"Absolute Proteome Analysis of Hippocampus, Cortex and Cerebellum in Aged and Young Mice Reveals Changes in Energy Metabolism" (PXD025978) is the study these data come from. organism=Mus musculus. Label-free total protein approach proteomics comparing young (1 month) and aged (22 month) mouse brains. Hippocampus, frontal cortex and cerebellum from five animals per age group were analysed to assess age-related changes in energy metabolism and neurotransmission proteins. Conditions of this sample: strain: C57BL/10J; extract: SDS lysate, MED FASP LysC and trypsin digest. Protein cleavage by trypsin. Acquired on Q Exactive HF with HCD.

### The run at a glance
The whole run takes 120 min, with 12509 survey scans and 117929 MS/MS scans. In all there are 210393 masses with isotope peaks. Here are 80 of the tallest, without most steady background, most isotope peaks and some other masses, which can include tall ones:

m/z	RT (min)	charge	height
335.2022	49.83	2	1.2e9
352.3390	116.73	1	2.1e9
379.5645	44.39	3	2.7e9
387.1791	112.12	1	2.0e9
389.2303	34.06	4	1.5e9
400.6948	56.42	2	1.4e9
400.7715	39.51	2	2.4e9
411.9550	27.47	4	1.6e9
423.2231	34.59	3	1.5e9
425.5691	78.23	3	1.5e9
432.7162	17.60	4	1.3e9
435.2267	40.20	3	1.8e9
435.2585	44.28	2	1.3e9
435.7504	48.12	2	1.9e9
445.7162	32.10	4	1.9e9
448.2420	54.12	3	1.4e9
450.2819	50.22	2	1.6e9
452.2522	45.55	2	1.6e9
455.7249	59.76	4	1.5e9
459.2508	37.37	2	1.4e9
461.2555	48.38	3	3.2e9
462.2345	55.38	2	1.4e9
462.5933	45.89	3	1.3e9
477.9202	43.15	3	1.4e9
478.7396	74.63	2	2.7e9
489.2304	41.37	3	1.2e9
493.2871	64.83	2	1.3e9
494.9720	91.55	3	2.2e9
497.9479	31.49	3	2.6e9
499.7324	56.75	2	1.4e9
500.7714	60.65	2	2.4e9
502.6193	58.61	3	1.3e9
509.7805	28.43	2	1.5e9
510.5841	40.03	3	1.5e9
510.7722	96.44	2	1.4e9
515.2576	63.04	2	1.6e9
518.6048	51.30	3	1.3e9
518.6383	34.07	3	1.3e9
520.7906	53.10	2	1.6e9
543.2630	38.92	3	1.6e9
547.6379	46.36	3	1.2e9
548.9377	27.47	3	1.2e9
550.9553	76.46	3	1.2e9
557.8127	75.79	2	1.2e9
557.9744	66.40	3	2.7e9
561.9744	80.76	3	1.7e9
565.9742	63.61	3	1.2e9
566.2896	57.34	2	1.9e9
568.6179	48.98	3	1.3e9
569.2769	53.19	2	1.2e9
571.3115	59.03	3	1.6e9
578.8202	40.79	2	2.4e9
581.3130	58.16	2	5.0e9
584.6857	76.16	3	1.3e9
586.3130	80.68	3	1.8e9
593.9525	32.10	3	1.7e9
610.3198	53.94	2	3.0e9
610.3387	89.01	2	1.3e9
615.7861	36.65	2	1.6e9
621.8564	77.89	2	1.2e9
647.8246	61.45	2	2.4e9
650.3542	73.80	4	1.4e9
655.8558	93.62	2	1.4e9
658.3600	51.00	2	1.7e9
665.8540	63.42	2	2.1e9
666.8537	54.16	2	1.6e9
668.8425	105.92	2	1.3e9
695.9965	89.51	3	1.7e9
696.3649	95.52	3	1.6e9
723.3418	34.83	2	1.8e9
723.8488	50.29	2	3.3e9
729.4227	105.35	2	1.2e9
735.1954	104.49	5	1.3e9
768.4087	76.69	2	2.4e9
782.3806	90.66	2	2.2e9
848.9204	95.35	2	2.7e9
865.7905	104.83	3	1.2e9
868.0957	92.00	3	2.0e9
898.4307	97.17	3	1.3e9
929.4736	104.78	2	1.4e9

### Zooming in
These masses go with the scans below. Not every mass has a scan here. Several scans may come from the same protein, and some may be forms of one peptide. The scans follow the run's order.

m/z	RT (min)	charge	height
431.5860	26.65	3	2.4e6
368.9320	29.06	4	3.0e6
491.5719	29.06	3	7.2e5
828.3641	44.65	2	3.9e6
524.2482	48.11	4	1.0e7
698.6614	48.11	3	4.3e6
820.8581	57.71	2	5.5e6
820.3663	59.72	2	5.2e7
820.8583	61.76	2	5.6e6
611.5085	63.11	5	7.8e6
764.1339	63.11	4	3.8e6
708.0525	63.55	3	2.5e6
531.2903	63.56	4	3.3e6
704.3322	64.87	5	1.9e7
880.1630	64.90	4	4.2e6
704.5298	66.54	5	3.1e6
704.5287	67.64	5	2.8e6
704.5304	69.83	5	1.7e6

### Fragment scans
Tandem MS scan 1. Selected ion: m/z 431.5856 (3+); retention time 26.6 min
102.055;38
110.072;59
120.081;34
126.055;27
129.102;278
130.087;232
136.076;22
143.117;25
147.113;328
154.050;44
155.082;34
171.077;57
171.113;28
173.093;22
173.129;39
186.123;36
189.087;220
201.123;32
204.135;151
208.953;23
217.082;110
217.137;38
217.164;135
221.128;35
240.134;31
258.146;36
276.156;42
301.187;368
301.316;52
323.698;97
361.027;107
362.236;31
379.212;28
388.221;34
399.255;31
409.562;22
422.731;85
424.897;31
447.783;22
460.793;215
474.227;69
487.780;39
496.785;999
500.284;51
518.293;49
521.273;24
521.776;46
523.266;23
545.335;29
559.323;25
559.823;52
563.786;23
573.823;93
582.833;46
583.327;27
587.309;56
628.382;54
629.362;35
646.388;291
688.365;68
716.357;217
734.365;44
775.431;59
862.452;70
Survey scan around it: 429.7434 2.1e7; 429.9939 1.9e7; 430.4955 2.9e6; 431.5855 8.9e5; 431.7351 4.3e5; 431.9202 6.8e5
Putative peptide: ISLRPRPGDPGK
Estimated probability: 80%
Could also be: none of these (20%)
Peak labels: 129.10: y1-H2O, 130.09: y1-NH3, 147.11: y1, 155.08: int(PG), 173.13: a2, 186.12: y2-H2O, 201.12: b2, 204.14: y2, 301.19: y3, 362.24: b6^2, 487.78: b9-H2O^2, 496.79: b9^2, 523.27: int(PRPGD), 573.82: b11^2

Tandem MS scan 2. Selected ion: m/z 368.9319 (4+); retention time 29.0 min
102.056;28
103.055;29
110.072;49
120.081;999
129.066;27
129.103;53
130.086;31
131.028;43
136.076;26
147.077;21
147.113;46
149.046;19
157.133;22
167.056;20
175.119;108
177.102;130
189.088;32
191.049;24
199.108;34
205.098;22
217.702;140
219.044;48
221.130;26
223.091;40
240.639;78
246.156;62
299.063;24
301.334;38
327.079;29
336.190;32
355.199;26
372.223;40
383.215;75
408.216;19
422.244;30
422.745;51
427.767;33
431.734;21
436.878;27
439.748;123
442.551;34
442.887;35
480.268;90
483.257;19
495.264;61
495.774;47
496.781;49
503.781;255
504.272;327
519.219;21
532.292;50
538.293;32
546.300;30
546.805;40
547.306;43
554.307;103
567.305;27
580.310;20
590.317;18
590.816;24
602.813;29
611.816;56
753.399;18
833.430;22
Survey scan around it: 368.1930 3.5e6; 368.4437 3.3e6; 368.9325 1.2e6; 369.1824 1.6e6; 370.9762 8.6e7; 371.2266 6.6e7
Putative peptide: FCDTPRVSSPHAR
Estimated probability: 99%
Peak labels: 110.07: immonium H, 120.08: immonium F, 175.12: y1, 191.05: int(CD-CO), 199.11: int(TP), 219.04: int(CD), 223.09: a2, 240.64: y4^2, 246.16: y2, 336.19: y9^3, 383.22: y3, 408.22: y11^3, 442.55: y12^3, 442.89: y12^3+i, 480.27: y4, 495.26: y9-NH3^2, 503.78: y9^2, 554.31: y10^2, 567.31: y5, 602.81: y11-H2O^2, 611.82: y11^2, 753.40: y7

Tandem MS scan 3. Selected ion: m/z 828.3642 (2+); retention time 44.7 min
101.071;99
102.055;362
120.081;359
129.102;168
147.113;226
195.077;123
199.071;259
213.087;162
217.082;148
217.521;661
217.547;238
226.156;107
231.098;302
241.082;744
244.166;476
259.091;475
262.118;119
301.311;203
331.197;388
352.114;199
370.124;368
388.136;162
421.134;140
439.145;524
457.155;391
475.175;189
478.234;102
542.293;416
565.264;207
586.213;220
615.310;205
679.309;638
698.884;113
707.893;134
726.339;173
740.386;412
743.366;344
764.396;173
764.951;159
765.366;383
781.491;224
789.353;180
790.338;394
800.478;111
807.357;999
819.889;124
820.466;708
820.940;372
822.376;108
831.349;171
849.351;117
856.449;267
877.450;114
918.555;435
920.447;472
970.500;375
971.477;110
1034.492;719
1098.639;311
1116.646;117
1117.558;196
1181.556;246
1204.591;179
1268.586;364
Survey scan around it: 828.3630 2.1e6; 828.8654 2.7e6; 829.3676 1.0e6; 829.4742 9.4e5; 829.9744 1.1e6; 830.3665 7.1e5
Putative peptide: EEESFNIQNSM[+15.9949]SPK
Estimated probability: 99%
Peak labels: 101.07: immonium Q, 102.06: a1, 120.08: immonium F, 129.10: y1-H2O, 147.11: y1, 199.07: int(ES-H2O), 217.08: int(ES), 226.16: y2-H2O, 231.10: a2, 241.08: b2-H2O, 244.17: y2, 259.09: b2, 262.12: int(FN), 331.20: y3, 370.12: b3-H2O, 388.14: b3, 457.16: b4-H2O, 475.18: b4, 478.23: y4, 565.26: y5, 615.31: y6-CH4SO, 679.31: y6, 743.37: y7-CH4SO, 789.35: y7-H2O, 790.34: y7-NH3, 807.36: y7, 831.35: b7-H2O, 849.35: b7, 856.45: y8-CH4SO, 920.45: y8, 970.50: y9-CH4SO, 1034.49: y9, 1117.56: y10-CH4SO, 1181.56: y10, 1204.59: y11-CH4SO, 1268.59: y11

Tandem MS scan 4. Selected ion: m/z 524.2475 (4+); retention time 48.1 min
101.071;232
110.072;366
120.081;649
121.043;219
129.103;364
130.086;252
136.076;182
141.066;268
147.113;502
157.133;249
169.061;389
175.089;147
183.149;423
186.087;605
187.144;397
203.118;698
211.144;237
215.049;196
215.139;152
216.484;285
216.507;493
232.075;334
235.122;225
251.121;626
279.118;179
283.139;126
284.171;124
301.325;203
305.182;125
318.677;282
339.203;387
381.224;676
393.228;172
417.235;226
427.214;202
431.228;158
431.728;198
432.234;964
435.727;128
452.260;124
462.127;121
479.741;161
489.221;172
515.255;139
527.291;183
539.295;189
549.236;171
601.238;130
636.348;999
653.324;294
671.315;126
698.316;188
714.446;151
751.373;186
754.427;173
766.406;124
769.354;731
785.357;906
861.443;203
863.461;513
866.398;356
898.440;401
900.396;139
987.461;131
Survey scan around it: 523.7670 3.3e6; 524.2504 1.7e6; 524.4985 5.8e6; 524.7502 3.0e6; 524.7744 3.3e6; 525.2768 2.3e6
Putative peptide: ALAHYDNIVCQDDPSAPHK
Estimated probability: 99%
Peak labels: 101.07: immonium Q, 110.07: immonium H, 129.10: y1-H2O, 130.09: y1-NH3, 136.08: immonium Y, 147.11: y1, 157.13: a2, 284.17: y2, 318.68: y6^2, 381.22: y3, 393.23: b4, 452.26: y4, 462.13: int(CQDD), 489.22: y9-NH3^2, 539.30: y5, 549.24: y10^2, 636.35: y6, 671.32: b6, 751.37: y7, 785.36: b7, 866.40: y8, 898.44: b8

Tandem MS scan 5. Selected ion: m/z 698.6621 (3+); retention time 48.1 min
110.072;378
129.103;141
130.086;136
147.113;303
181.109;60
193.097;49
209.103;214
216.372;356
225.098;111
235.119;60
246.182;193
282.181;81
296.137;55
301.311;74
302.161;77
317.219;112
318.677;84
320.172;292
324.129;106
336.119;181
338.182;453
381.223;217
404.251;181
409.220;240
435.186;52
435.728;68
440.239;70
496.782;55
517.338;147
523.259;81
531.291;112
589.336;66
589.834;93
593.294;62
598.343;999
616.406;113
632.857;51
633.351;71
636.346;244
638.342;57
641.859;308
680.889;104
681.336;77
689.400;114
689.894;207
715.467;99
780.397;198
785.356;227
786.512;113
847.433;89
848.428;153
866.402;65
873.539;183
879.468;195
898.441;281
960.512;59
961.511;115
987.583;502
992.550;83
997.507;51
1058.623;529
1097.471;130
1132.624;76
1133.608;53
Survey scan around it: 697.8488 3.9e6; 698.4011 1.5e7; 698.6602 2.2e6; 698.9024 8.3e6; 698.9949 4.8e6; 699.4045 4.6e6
Same neutral mass as scan 4, in a different charge state and at about the same time. Recurring here: that scan's b7, b8, y1, y3, y6, y6^2 and y8.
Putative peptide: ALAHYDNIVCQDDPSAPHK
Estimated probability: 90%
Peak labels: 110.07: immonium H, 129.10: y1-H2O, 130.09: y1-NH3, 147.11: y1, 318.68: y6^2, 381.22: y3, 636.35: y6, 785.36: b7, 866.40: y8, 898.44: b8, 997.51: b9, 1097.47: y10
Another precursor seems to contribute: LSHANSAVVLSAVK (2+, m/z 698.40): 246.18: y2, 317.22: y3, 338.18: b3, 404.25: y4, 409.22: b4, 517.34: y5, 523.26: b5, 616.41: y6, 681.34: b7, 715.47: y7, 780.40: b8, 786.51: y8, 873.54: y9, 879.47: b9, 987.58: y10, 992.55: b10, 1058.62: y11

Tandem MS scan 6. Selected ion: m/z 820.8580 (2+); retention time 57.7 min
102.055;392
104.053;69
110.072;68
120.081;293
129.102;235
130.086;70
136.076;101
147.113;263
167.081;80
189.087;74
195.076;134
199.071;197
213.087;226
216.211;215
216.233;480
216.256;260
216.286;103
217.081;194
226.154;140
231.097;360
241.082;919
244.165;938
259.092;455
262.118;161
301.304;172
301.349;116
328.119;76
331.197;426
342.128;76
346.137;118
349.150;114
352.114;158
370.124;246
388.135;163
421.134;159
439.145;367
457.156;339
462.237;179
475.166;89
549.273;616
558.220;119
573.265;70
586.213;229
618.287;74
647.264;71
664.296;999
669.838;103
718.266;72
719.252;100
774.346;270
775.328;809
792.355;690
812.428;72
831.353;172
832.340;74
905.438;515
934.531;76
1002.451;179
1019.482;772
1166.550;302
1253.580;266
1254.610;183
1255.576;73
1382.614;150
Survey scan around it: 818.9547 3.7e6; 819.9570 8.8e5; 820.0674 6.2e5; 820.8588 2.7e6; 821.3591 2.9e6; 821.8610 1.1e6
Relative to scan 3, this peptide measures about 15.01 Da lighter. The peaks in common include scan 3's b2, b3, b4, y1, y2 and y3. Moved by the same mass: scan 3's y6 to 664.30, y7 to 792.36, y8 to 905.44, y9 to 1019.48, y10 to 1166.55.
Putative peptide: EEESFNIQN[+0.9840]SMSPK
Estimated probability: 99%
Peak labels: 102.06: a1, 104.05: immonium M, 120.08: immonium F, 129.10: y1-H2O, 130.09: y1-NH3, 147.11: y1, 189.09: int(ES-CO), 199.07: int(ES-H2O), 217.08: int(ES), 226.15: y2-H2O, 231.10: a2, 241.08: b2-H2O, 244.17: y2, 259.09: b2, 262.12: int(FN), 331.20: y3, 349.15: int(SFN), 370.12: b3-H2O, 388.14: b3, 457.16: b4-H2O, 462.24: y4, 475.17: b4, 549.27: y5, 618.29: y11-H2O^2, 647.26: y6-NH3, 664.30: y6, 718.27: b6-H2O, 719.25: b6-NH3, 774.35: y7-H2O, 775.33: y7-NH3, 792.36: y7, 831.35: b7-H2O, 832.34: b7-NH3, 905.44: y8, 1002.45: y9-NH3, 1019.48: y9, 1166.55: y10, 1253.58: y11, 1382.61: y12

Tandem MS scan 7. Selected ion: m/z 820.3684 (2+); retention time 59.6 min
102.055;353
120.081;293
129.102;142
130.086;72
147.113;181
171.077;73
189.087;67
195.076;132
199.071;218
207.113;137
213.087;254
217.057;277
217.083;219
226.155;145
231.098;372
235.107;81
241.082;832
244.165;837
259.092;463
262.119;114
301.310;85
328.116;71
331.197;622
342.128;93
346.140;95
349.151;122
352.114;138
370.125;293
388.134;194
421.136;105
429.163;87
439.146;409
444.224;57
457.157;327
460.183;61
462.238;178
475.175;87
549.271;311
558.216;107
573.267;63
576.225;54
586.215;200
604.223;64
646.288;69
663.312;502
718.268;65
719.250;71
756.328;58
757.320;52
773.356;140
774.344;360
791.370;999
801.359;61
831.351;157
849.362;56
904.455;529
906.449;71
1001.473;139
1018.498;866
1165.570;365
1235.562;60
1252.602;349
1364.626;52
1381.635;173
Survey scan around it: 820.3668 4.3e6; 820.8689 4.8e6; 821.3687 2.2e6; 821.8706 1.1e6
Compared with scan 6, the neutral mass is about 0.98 Da lighter. Recurring here: that scan's b2, b3, y1, y2, y3, y4 and y5. Moved by the same mass: scan 6's y6 to 663.31, y7 to 791.37, y8 to 904.46, y9 to 1018.50, y10 to 1165.57.
Putative peptide: EEESFNIQNSMSPK
Estimated probability: 99%
Peak labels: 102.06: a1, 120.08: immonium F, 129.10: y1-H2O, 130.09: y1-NH3, 147.11: y1, 189.09: int(ES-CO), 199.07: int(ES-H2O), 207.11: int(SF-CO), 217.08: int(ES), 226.16: y2-H2O, 231.10: a2, 235.11: int(SF), 241.08: b2-H2O, 244.17: y2, 259.09: b2, 262.12: int(FN), 331.20: y3, 349.15: int(SFN), 370.13: b3-H2O, 388.13: b3, 444.22: y4-H2O, 457.16: b4-H2O, 462.24: y4, 549.27: y5, 604.22: b5-H2O, 646.29: y6-NH3, 663.31: y6, 718.27: b6-H2O, 719.25: b6-NH3, 773.36: y7-H2O, 774.34: y7-NH3, 791.37: y7, 831.35: b7-H2O, 849.36: b7, 904.46: y8, 1001.47: y9-NH3, 1018.50: y9, 1165.57: y10, 1235.56: y11-NH3, 1252.60: y11, 1364.63: y12-NH3, 1381.64: y12

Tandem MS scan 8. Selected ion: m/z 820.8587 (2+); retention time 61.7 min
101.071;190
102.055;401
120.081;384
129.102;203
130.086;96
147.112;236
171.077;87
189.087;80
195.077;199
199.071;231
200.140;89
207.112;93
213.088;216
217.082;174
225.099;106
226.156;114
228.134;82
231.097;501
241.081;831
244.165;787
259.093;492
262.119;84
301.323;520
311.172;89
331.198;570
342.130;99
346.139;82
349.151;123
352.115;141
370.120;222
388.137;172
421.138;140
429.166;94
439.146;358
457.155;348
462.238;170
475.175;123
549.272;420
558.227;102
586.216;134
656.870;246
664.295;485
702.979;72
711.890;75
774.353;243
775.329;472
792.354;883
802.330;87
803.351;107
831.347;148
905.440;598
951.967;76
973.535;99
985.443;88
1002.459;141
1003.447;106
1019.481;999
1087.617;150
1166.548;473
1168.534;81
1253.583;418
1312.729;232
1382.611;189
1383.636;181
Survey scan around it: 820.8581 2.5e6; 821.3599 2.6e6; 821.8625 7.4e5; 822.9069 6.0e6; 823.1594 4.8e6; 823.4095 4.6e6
Same precursor as scan 6, but 4 min later. Shared peaks include scan 6's y5, y6, y7, y8, y9, y10, y11 and y12.
Putative peptide: EEESFNIQN[+0.9840]SMSPK
Estimated probability: 99%
Peak labels: 101.07: immonium Q, 102.06: a1, 120.08: immonium F, 129.10: y1-H2O, 130.09: y1-NH3, 147.11: y1, 189.09: int(ES-CO), 199.07: int(ES-H2O), 200.14: int(NI-CO), 217.08: int(ES), 226.16: y2-H2O, 228.13: int(NI), 231.10: a2, 241.08: b2-H2O, 244.17: y2, 259.09: b2, 262.12: int(FN), 331.20: y3, 349.15: int(SFN), 370.12: b3-H2O, 388.14: b3, 421.14: int(N[+0.9840]SMS), 457.16: b4-H2O, 462.24: y4, 549.27: y5, 664.30: y6, 774.35: y7-H2O, 775.33: y7-NH3, 792.35: y7, 831.35: b7-H2O, 905.44: y8, 1002.46: y9-NH3, 1019.48: y9, 1166.55: y10, 1253.58: y11, 1382.61: y12

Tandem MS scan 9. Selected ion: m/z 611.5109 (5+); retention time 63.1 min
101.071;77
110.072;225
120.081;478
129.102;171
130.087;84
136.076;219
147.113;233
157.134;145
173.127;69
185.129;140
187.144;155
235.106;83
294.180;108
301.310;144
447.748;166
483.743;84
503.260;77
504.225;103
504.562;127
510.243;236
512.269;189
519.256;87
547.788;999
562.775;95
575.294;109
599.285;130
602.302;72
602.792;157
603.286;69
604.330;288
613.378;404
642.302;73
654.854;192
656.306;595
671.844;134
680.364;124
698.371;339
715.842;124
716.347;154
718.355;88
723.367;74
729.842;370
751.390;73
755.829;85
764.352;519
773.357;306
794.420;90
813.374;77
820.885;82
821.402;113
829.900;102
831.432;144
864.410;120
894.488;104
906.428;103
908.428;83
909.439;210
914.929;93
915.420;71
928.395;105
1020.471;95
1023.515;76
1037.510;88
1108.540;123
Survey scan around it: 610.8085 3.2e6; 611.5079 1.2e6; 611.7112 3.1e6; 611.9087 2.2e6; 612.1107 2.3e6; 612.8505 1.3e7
Putative peptide: FRTPSELHNDNFSLSTIAEGSHPNVRK
Estimated probability: 99%
Peak labels: 110.07: immonium H, 120.08: immonium F, 129.10: y1-H2O, 130.09: y1-NH3, 147.11: y1, 157.13: int(IA-CO), 185.13: int(IA), 235.11: int(FS), 447.75: y8^2, 503.26: y9-H2O^2, 512.27: y9^2, 547.79: y10^2, 599.29: b10^2, 604.33: y11^2, 613.38: y5, 654.85: y12^2, 656.31: b11^2, 698.37: y13^2, 718.36: b6, 729.84: b12^2, 764.35: b13-H2O^2, 773.36: b13^2, 829.90: b14^2, 831.43: b7, 864.41: b15-H2O^2, 894.49: y8, 914.93: b16-H2O^2, 915.42: b16-NH3^2

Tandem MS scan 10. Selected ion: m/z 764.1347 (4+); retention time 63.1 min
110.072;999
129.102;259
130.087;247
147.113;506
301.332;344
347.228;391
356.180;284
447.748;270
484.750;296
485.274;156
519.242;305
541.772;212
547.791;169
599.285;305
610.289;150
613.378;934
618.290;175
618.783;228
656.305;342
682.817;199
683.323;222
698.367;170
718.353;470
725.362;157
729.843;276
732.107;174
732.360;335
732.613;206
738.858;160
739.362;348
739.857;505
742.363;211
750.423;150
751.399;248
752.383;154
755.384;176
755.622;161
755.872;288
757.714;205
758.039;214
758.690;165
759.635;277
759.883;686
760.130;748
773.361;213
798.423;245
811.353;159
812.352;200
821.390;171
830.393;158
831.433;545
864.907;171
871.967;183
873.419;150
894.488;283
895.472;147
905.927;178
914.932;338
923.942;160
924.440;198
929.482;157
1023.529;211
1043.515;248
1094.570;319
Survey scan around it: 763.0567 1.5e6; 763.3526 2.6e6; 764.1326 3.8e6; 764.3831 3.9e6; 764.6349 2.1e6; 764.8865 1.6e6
The same neutral mass as scan 9, in a different charge state and at about the same time. Shared peaks include that scan's b12^2, b13^2, y1, y5, y8, y8^2, y10^2 and y13^2.
Putative peptide: FRTPSELHNDNFSLSTIAEGSHPNVRK
Estimated probability: 99%
Peak labels: 110.07: immonium H, 129.10: y1-H2O, 130.09: y1-NH3, 147.11: y1, 447.75: y8^2, 484.75: b8^2, 541.77: b9^2, 547.79: y10^2, 599.29: b10^2, 613.38: y5, 656.31: b11^2, 698.37: y13^2, 718.35: b6, 729.84: b12^2, 750.42: y6, 759.64: precursor-H2O^4, 759.88: precursor-NH3^4, 760.13: precursor-NH3^4+i, 773.36: b13^2, 798.42: y15^2, 821.39: b14-NH3^2, 831.43: b7, 864.91: b15-NH3^2, 871.97: y16^2, 873.42: b15^2, 894.49: y8, 914.93: b16-H2O^2, 923.94: b16^2, 924.44: b16^2+i, 1023.53: y9, 1043.52: y19^2, 1094.57: y10

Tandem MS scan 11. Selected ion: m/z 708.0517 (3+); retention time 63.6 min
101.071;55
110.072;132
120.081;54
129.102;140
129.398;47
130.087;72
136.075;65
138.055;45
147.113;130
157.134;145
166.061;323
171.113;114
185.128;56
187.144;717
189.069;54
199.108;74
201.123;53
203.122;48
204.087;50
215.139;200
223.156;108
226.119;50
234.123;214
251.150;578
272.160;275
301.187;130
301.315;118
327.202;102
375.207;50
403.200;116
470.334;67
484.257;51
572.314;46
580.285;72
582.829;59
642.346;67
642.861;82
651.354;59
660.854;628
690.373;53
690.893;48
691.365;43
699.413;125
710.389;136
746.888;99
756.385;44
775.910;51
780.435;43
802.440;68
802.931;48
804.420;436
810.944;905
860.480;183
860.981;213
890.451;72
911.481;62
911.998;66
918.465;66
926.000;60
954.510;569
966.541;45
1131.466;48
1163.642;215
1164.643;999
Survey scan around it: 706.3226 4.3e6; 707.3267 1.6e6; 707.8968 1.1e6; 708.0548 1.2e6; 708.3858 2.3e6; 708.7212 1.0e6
Putative peptide: TLGMVPGSSISLRPRPGDPGK
Estimated probability: 90%
Peak labels: 129.10: y1-H2O, 130.09: y1-NH3, 147.11: y1, 187.14: a2, 215.14: b2, 272.16: b3, 301.19: y3, 375.21: a4, 403.20: b4, 484.26: b5-H2O, 690.37: b14-NH3^2, 810.94: y16^2, 860.48: y17^2, 860.98: y17^2+i, 911.48: b18^2, 926.00: y18^2, 954.51: y19^2

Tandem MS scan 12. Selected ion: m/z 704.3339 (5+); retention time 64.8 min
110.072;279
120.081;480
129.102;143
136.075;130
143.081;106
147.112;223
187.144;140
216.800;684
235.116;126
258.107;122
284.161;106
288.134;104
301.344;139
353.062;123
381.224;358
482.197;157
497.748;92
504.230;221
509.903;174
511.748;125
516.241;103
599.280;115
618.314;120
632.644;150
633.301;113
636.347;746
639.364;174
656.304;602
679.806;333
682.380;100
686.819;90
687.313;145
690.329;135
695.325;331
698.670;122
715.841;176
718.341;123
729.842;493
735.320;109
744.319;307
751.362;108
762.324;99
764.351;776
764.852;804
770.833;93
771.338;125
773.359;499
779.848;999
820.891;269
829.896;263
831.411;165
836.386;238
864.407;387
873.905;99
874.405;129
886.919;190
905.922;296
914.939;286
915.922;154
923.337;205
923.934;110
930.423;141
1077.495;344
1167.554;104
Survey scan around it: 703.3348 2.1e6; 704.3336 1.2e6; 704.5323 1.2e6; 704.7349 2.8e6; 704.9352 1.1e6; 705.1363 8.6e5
Putative peptide: FRTPSELHNDNFSLSTIAEGSHPNDDPSAPHK
Estimated probability: 99%
Peak labels: 110.07: immonium H, 120.08: immonium F, 129.10: y1-H2O, 147.11: y1, 235.12: int(HP), 258.11: int(AEG), 381.22: y3, 599.28: b10^2, 636.35: y6, 656.30: b11^2, 679.81: y13^2, 718.34: b6, 729.84: b12^2, 735.32: y14-H2O^2, 744.32: y14^2, 751.36: y7, 764.35: b13-H2O^2, 764.85: b13-NH3^2, 770.83: y15-H2O^2, 771.34: y15-NH3^2, 773.36: b13^2, 779.85: y15^2, 820.89: b14-H2O^2, 829.90: b14^2, 836.39: y16^2, 864.41: b15-H2O^2, 886.92: y17^2, 914.94: b16-H2O^2, 923.93: b16^2, 930.42: y18^2, 1077.50: y10

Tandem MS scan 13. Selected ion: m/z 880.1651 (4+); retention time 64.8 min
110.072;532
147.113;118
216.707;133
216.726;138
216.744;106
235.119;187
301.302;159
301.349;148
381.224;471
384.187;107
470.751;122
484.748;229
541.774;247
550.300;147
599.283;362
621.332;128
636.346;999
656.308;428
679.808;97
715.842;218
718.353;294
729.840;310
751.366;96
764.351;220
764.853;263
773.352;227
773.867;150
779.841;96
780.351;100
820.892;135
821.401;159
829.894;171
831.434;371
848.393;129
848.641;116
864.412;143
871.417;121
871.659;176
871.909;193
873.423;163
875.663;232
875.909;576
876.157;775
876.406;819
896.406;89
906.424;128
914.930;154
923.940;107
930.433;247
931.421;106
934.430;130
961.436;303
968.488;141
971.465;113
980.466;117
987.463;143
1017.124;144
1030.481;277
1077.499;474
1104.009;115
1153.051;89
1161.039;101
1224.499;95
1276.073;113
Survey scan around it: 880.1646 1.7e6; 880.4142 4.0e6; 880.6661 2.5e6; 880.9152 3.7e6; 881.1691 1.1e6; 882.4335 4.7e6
Same neutral mass as scan 12, at another charge and at about the same time. Recurring here: that scan's y1, y3, y6, y7, y10, y13^2, y15^2 and y18^2.
Putative peptide: FRTPSELHNDNFSLSTIAEGSHPNDDPSAPHK
Estimated probability: 99%
Peak labels: 110.07: immonium H, 147.11: y1, 235.12: int(HP), 381.22: y3, 484.75: b8^2, 541.77: b9^2, 599.28: b10^2, 636.35: y6, 656.31: b11^2, 679.81: y13^2, 718.35: b6, 729.84: b12^2, 751.37: y7, 764.35: b13-H2O^2, 764.85: b13-NH3^2, 773.35: b13^2, 779.84: y15^2, 820.89: b14-H2O^2, 821.40: b14-NH3^2, 829.89: b14^2, 831.43: b7, 848.39: y8-H2O, 864.41: b15-H2O^2, 873.42: b15^2, 875.66: precursor-H2O^4, 875.91: precursor-NH3^4, 876.16: precursor-NH3^4+i, 876.41: precursor-NH3^4+2i, 896.41: y25^3, 914.93: b16-H2O^2, 923.94: b16^2, 930.43: y18^2, 961.44: b26^3, 968.49: b8, 971.47: b17-H2O^2, 980.47: b17^2, 1030.48: y20^2, 1077.50: y10, 1104.01: y21^2, 1161.04: y22^2

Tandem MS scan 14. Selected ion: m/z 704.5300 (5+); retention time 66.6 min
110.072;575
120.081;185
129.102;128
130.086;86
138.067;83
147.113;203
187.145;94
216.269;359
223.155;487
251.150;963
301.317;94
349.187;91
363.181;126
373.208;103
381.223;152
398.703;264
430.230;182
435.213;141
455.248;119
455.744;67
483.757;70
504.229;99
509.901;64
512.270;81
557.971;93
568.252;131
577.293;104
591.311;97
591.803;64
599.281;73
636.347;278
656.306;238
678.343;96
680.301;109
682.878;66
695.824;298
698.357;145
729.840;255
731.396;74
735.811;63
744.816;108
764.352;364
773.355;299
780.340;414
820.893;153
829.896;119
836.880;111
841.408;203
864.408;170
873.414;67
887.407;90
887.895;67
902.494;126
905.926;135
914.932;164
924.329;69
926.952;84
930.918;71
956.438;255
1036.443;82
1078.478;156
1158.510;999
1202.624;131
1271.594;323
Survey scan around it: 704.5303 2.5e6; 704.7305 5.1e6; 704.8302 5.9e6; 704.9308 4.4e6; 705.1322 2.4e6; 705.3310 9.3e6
Compared with scan 12, this peptide measures about 0.98 Da heavier. Recurring here: scan 12's b10^2, b11^2, b12^2, b13^2, b14^2, y1, y3 and y6. Shifted by that mass, divided by the ion's charge: scan 12's y10 to 1078.48, y13^2 to 680.30, y14^2 to 744.82, y15^2 to 780.34, y16^2 to 836.88.
Putative peptide: FRTPSELHNDNFSLSTIAEGSHPN[+0.9840]DDPSAPHK
Estimated probability: 85%
Could also be: none of these (15%)
Peak labels: 110.07: immonium H, 120.08: immonium F, 129.10: y1-H2O, 130.09: y1-NH3, 147.11: y1, 373.21: int(STIA), 381.22: y3, 599.28: b10^2, 636.35: y6, 656.31: b11^2, 680.30: y13^2, 729.84: b12^2, 735.81: y14-H2O^2, 744.82: y14^2, 764.35: b13-H2O^2, 773.36: b13^2, 780.34: y15^2, 820.89: b14-H2O^2, 829.90: b14^2, 836.88: y16^2, 864.41: b15-H2O^2, 873.41: b15^2, 887.41: y17^2, 914.93: b16-H2O^2, 930.92: y18^2, 1078.48: y10

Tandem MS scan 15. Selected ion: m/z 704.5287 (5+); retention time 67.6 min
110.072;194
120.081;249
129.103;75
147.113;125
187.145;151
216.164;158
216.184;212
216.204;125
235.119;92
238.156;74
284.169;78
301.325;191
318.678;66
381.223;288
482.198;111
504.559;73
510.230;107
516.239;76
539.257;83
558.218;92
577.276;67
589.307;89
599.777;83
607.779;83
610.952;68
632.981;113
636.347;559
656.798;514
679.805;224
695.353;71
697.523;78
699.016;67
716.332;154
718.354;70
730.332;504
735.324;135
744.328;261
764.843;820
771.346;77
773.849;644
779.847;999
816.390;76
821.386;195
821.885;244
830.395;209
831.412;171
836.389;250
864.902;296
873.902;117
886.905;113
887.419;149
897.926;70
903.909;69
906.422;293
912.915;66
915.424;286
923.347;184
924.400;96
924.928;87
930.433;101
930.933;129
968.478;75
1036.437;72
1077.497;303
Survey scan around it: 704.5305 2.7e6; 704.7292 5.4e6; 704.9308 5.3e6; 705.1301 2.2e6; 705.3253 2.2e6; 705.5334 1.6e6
The same precursor as scan 14. A modification may sit on another residue here, which would move the fragments between the two sites. The peaks in common include scan 14's y1, y3 and y6.
Putative peptide: FRTPSELHN[+0.9840]DNFSLSTIAEGSHPNDDPSAPHK
Estimated probability: 90%
Could also be: FRTPSELHNDN[+0.9840]FSLSTIAEGSHPNDDPSAPHK (5%)
The fragments leave the site open.
Peak labels, taking the likeliest candidate: 110.07: immonium H, 120.08: immonium F, 129.10: y1-H2O, 147.11: y1, 235.12: int(HP), 284.17: y2, 318.68: y6^2, 381.22: y3, 516.24: b13^3, 539.26: y10^2, 589.31: b5, 599.78: b10^2, 607.78: y11^2, 636.35: y6, 656.80: b11^2, 679.81: y13^2, 718.35: b6, 730.33: b12^2, 735.32: y14-H2O^2, 744.33: y14^2, 764.84: b13-H2O^2, 771.35: y15-NH3^2, 773.85: b13^2, 779.85: y15^2, 821.39: b14-H2O^2, 821.89: b14-NH3^2, 830.40: b14^2, 836.39: y16^2, 864.90: b15-H2O^2, 873.90: b15^2, 886.91: y17^2, 915.42: b16-H2O^2, 930.43: y18^2, 930.93: y18^2+i, 968.48: b8, 1077.50: y10

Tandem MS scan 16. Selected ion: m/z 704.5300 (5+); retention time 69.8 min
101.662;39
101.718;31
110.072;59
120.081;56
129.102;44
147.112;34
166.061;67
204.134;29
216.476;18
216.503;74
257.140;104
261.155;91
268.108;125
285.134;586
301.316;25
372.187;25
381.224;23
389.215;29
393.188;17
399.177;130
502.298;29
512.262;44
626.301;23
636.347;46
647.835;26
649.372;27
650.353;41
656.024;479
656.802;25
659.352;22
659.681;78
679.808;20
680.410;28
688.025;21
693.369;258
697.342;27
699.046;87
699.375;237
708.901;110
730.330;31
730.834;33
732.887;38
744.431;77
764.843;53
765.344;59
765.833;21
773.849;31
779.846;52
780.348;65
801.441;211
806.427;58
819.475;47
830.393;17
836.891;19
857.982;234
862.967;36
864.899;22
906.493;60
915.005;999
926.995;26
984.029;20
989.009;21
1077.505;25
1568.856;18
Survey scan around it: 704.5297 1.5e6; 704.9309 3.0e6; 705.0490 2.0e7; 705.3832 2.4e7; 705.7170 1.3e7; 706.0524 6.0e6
Putative peptide: FRTPSELHN[+0.9840]DNFSLSTIAEGSHPNDDPSAPHK
Estimated probability: 45%
Could also be: FRTPSELHNDN[+0.9840]FSLSTIAEGSHPNDDPSAPHK (35%); none of these (20%)
The fragments leave the site open.
Peak labels, taking the likeliest candidate: 110.07: immonium H, 120.08: immonium F, 129.10: y1-H2O, 147.11: y1, 381.22: y3, 636.35: y6, 656.80: b11^2, 679.81: y13^2, 730.33: b12^2, 730.83: b12^2+i, 764.84: b13-H2O^2, 765.34: b13-NH3^2, 773.85: b13^2, 779.85: y15^2, 780.35: y15^2+i, 830.39: b14^2, 864.90: b15-H2O^2, 1077.51: y10

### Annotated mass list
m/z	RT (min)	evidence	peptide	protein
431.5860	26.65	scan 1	ISLRPRPGDPGK (uncertain)	Cspg5, if the peptide is right
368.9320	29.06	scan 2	FCDTPRVSSPHAR	Cspg5
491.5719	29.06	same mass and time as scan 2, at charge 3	FCDTPRVSSPHAR	Cspg5
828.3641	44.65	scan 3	EEESFNIQNSM[+15.9949]SPK	Cspg5
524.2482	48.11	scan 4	ALAHYDNIVCQDDPSAPHK	Cspg5
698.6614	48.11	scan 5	ALAHYDNIVCQDDPSAPHK	Cspg5
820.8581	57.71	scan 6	EEESFNIQN[+0.9840]SMSPK	Cspg5
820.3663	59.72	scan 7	EEESFNIQNSMSPK	Cspg5
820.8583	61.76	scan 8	EEESFNIQN[+0.9840]SMSPK	Cspg5
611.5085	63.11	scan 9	FRTPSELHNDNFSLSTIAEGSHPNVRK	Cspg5
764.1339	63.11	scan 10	FRTPSELHNDNFSLSTIAEGSHPNVRK	Cspg5
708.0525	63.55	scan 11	TLGMVPGSSISLRPRPGDPGK	Cspg5
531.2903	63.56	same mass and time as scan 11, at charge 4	TLGMVPGSSISLRPRPGDPGK	Cspg5
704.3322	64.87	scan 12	FRTPSELHNDNFSLSTIAEGSHPNDDPSAPHK	a variant or close relative of Cspg5
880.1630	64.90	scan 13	FRTPSELHNDNFSLSTIAEGSHPNDDPSAPHK	a variant or close relative of Cspg5
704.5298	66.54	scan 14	FRTPSELHNDNFSLSTIAEGSHPN[+0.9840]DDPSAPHK	a variant or close relative of Cspg5
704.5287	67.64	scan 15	FRTPSELHN[+0.9840]DNFSLSTIAEGSHPNDDPSAPHK (site uncertain)	a variant or close relative of Cspg5
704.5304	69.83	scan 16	FRTPSELHN[+0.9840]DNFSLSTIAEGSHPNDDPSAPHK (only a guess)	a variant or close relative of Cspg5, if the peptide is right

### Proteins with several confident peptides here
- Scans 2, 3, 4, 5, 6, 7, 8, 9, 10, 11, 12, 13, 14 and 15: 6 peptides of Chondroitin sulfate proteoglycan 5 (Cspg5, Q71M36) or of its close relatives. Scans 1 and 16 may belong here too.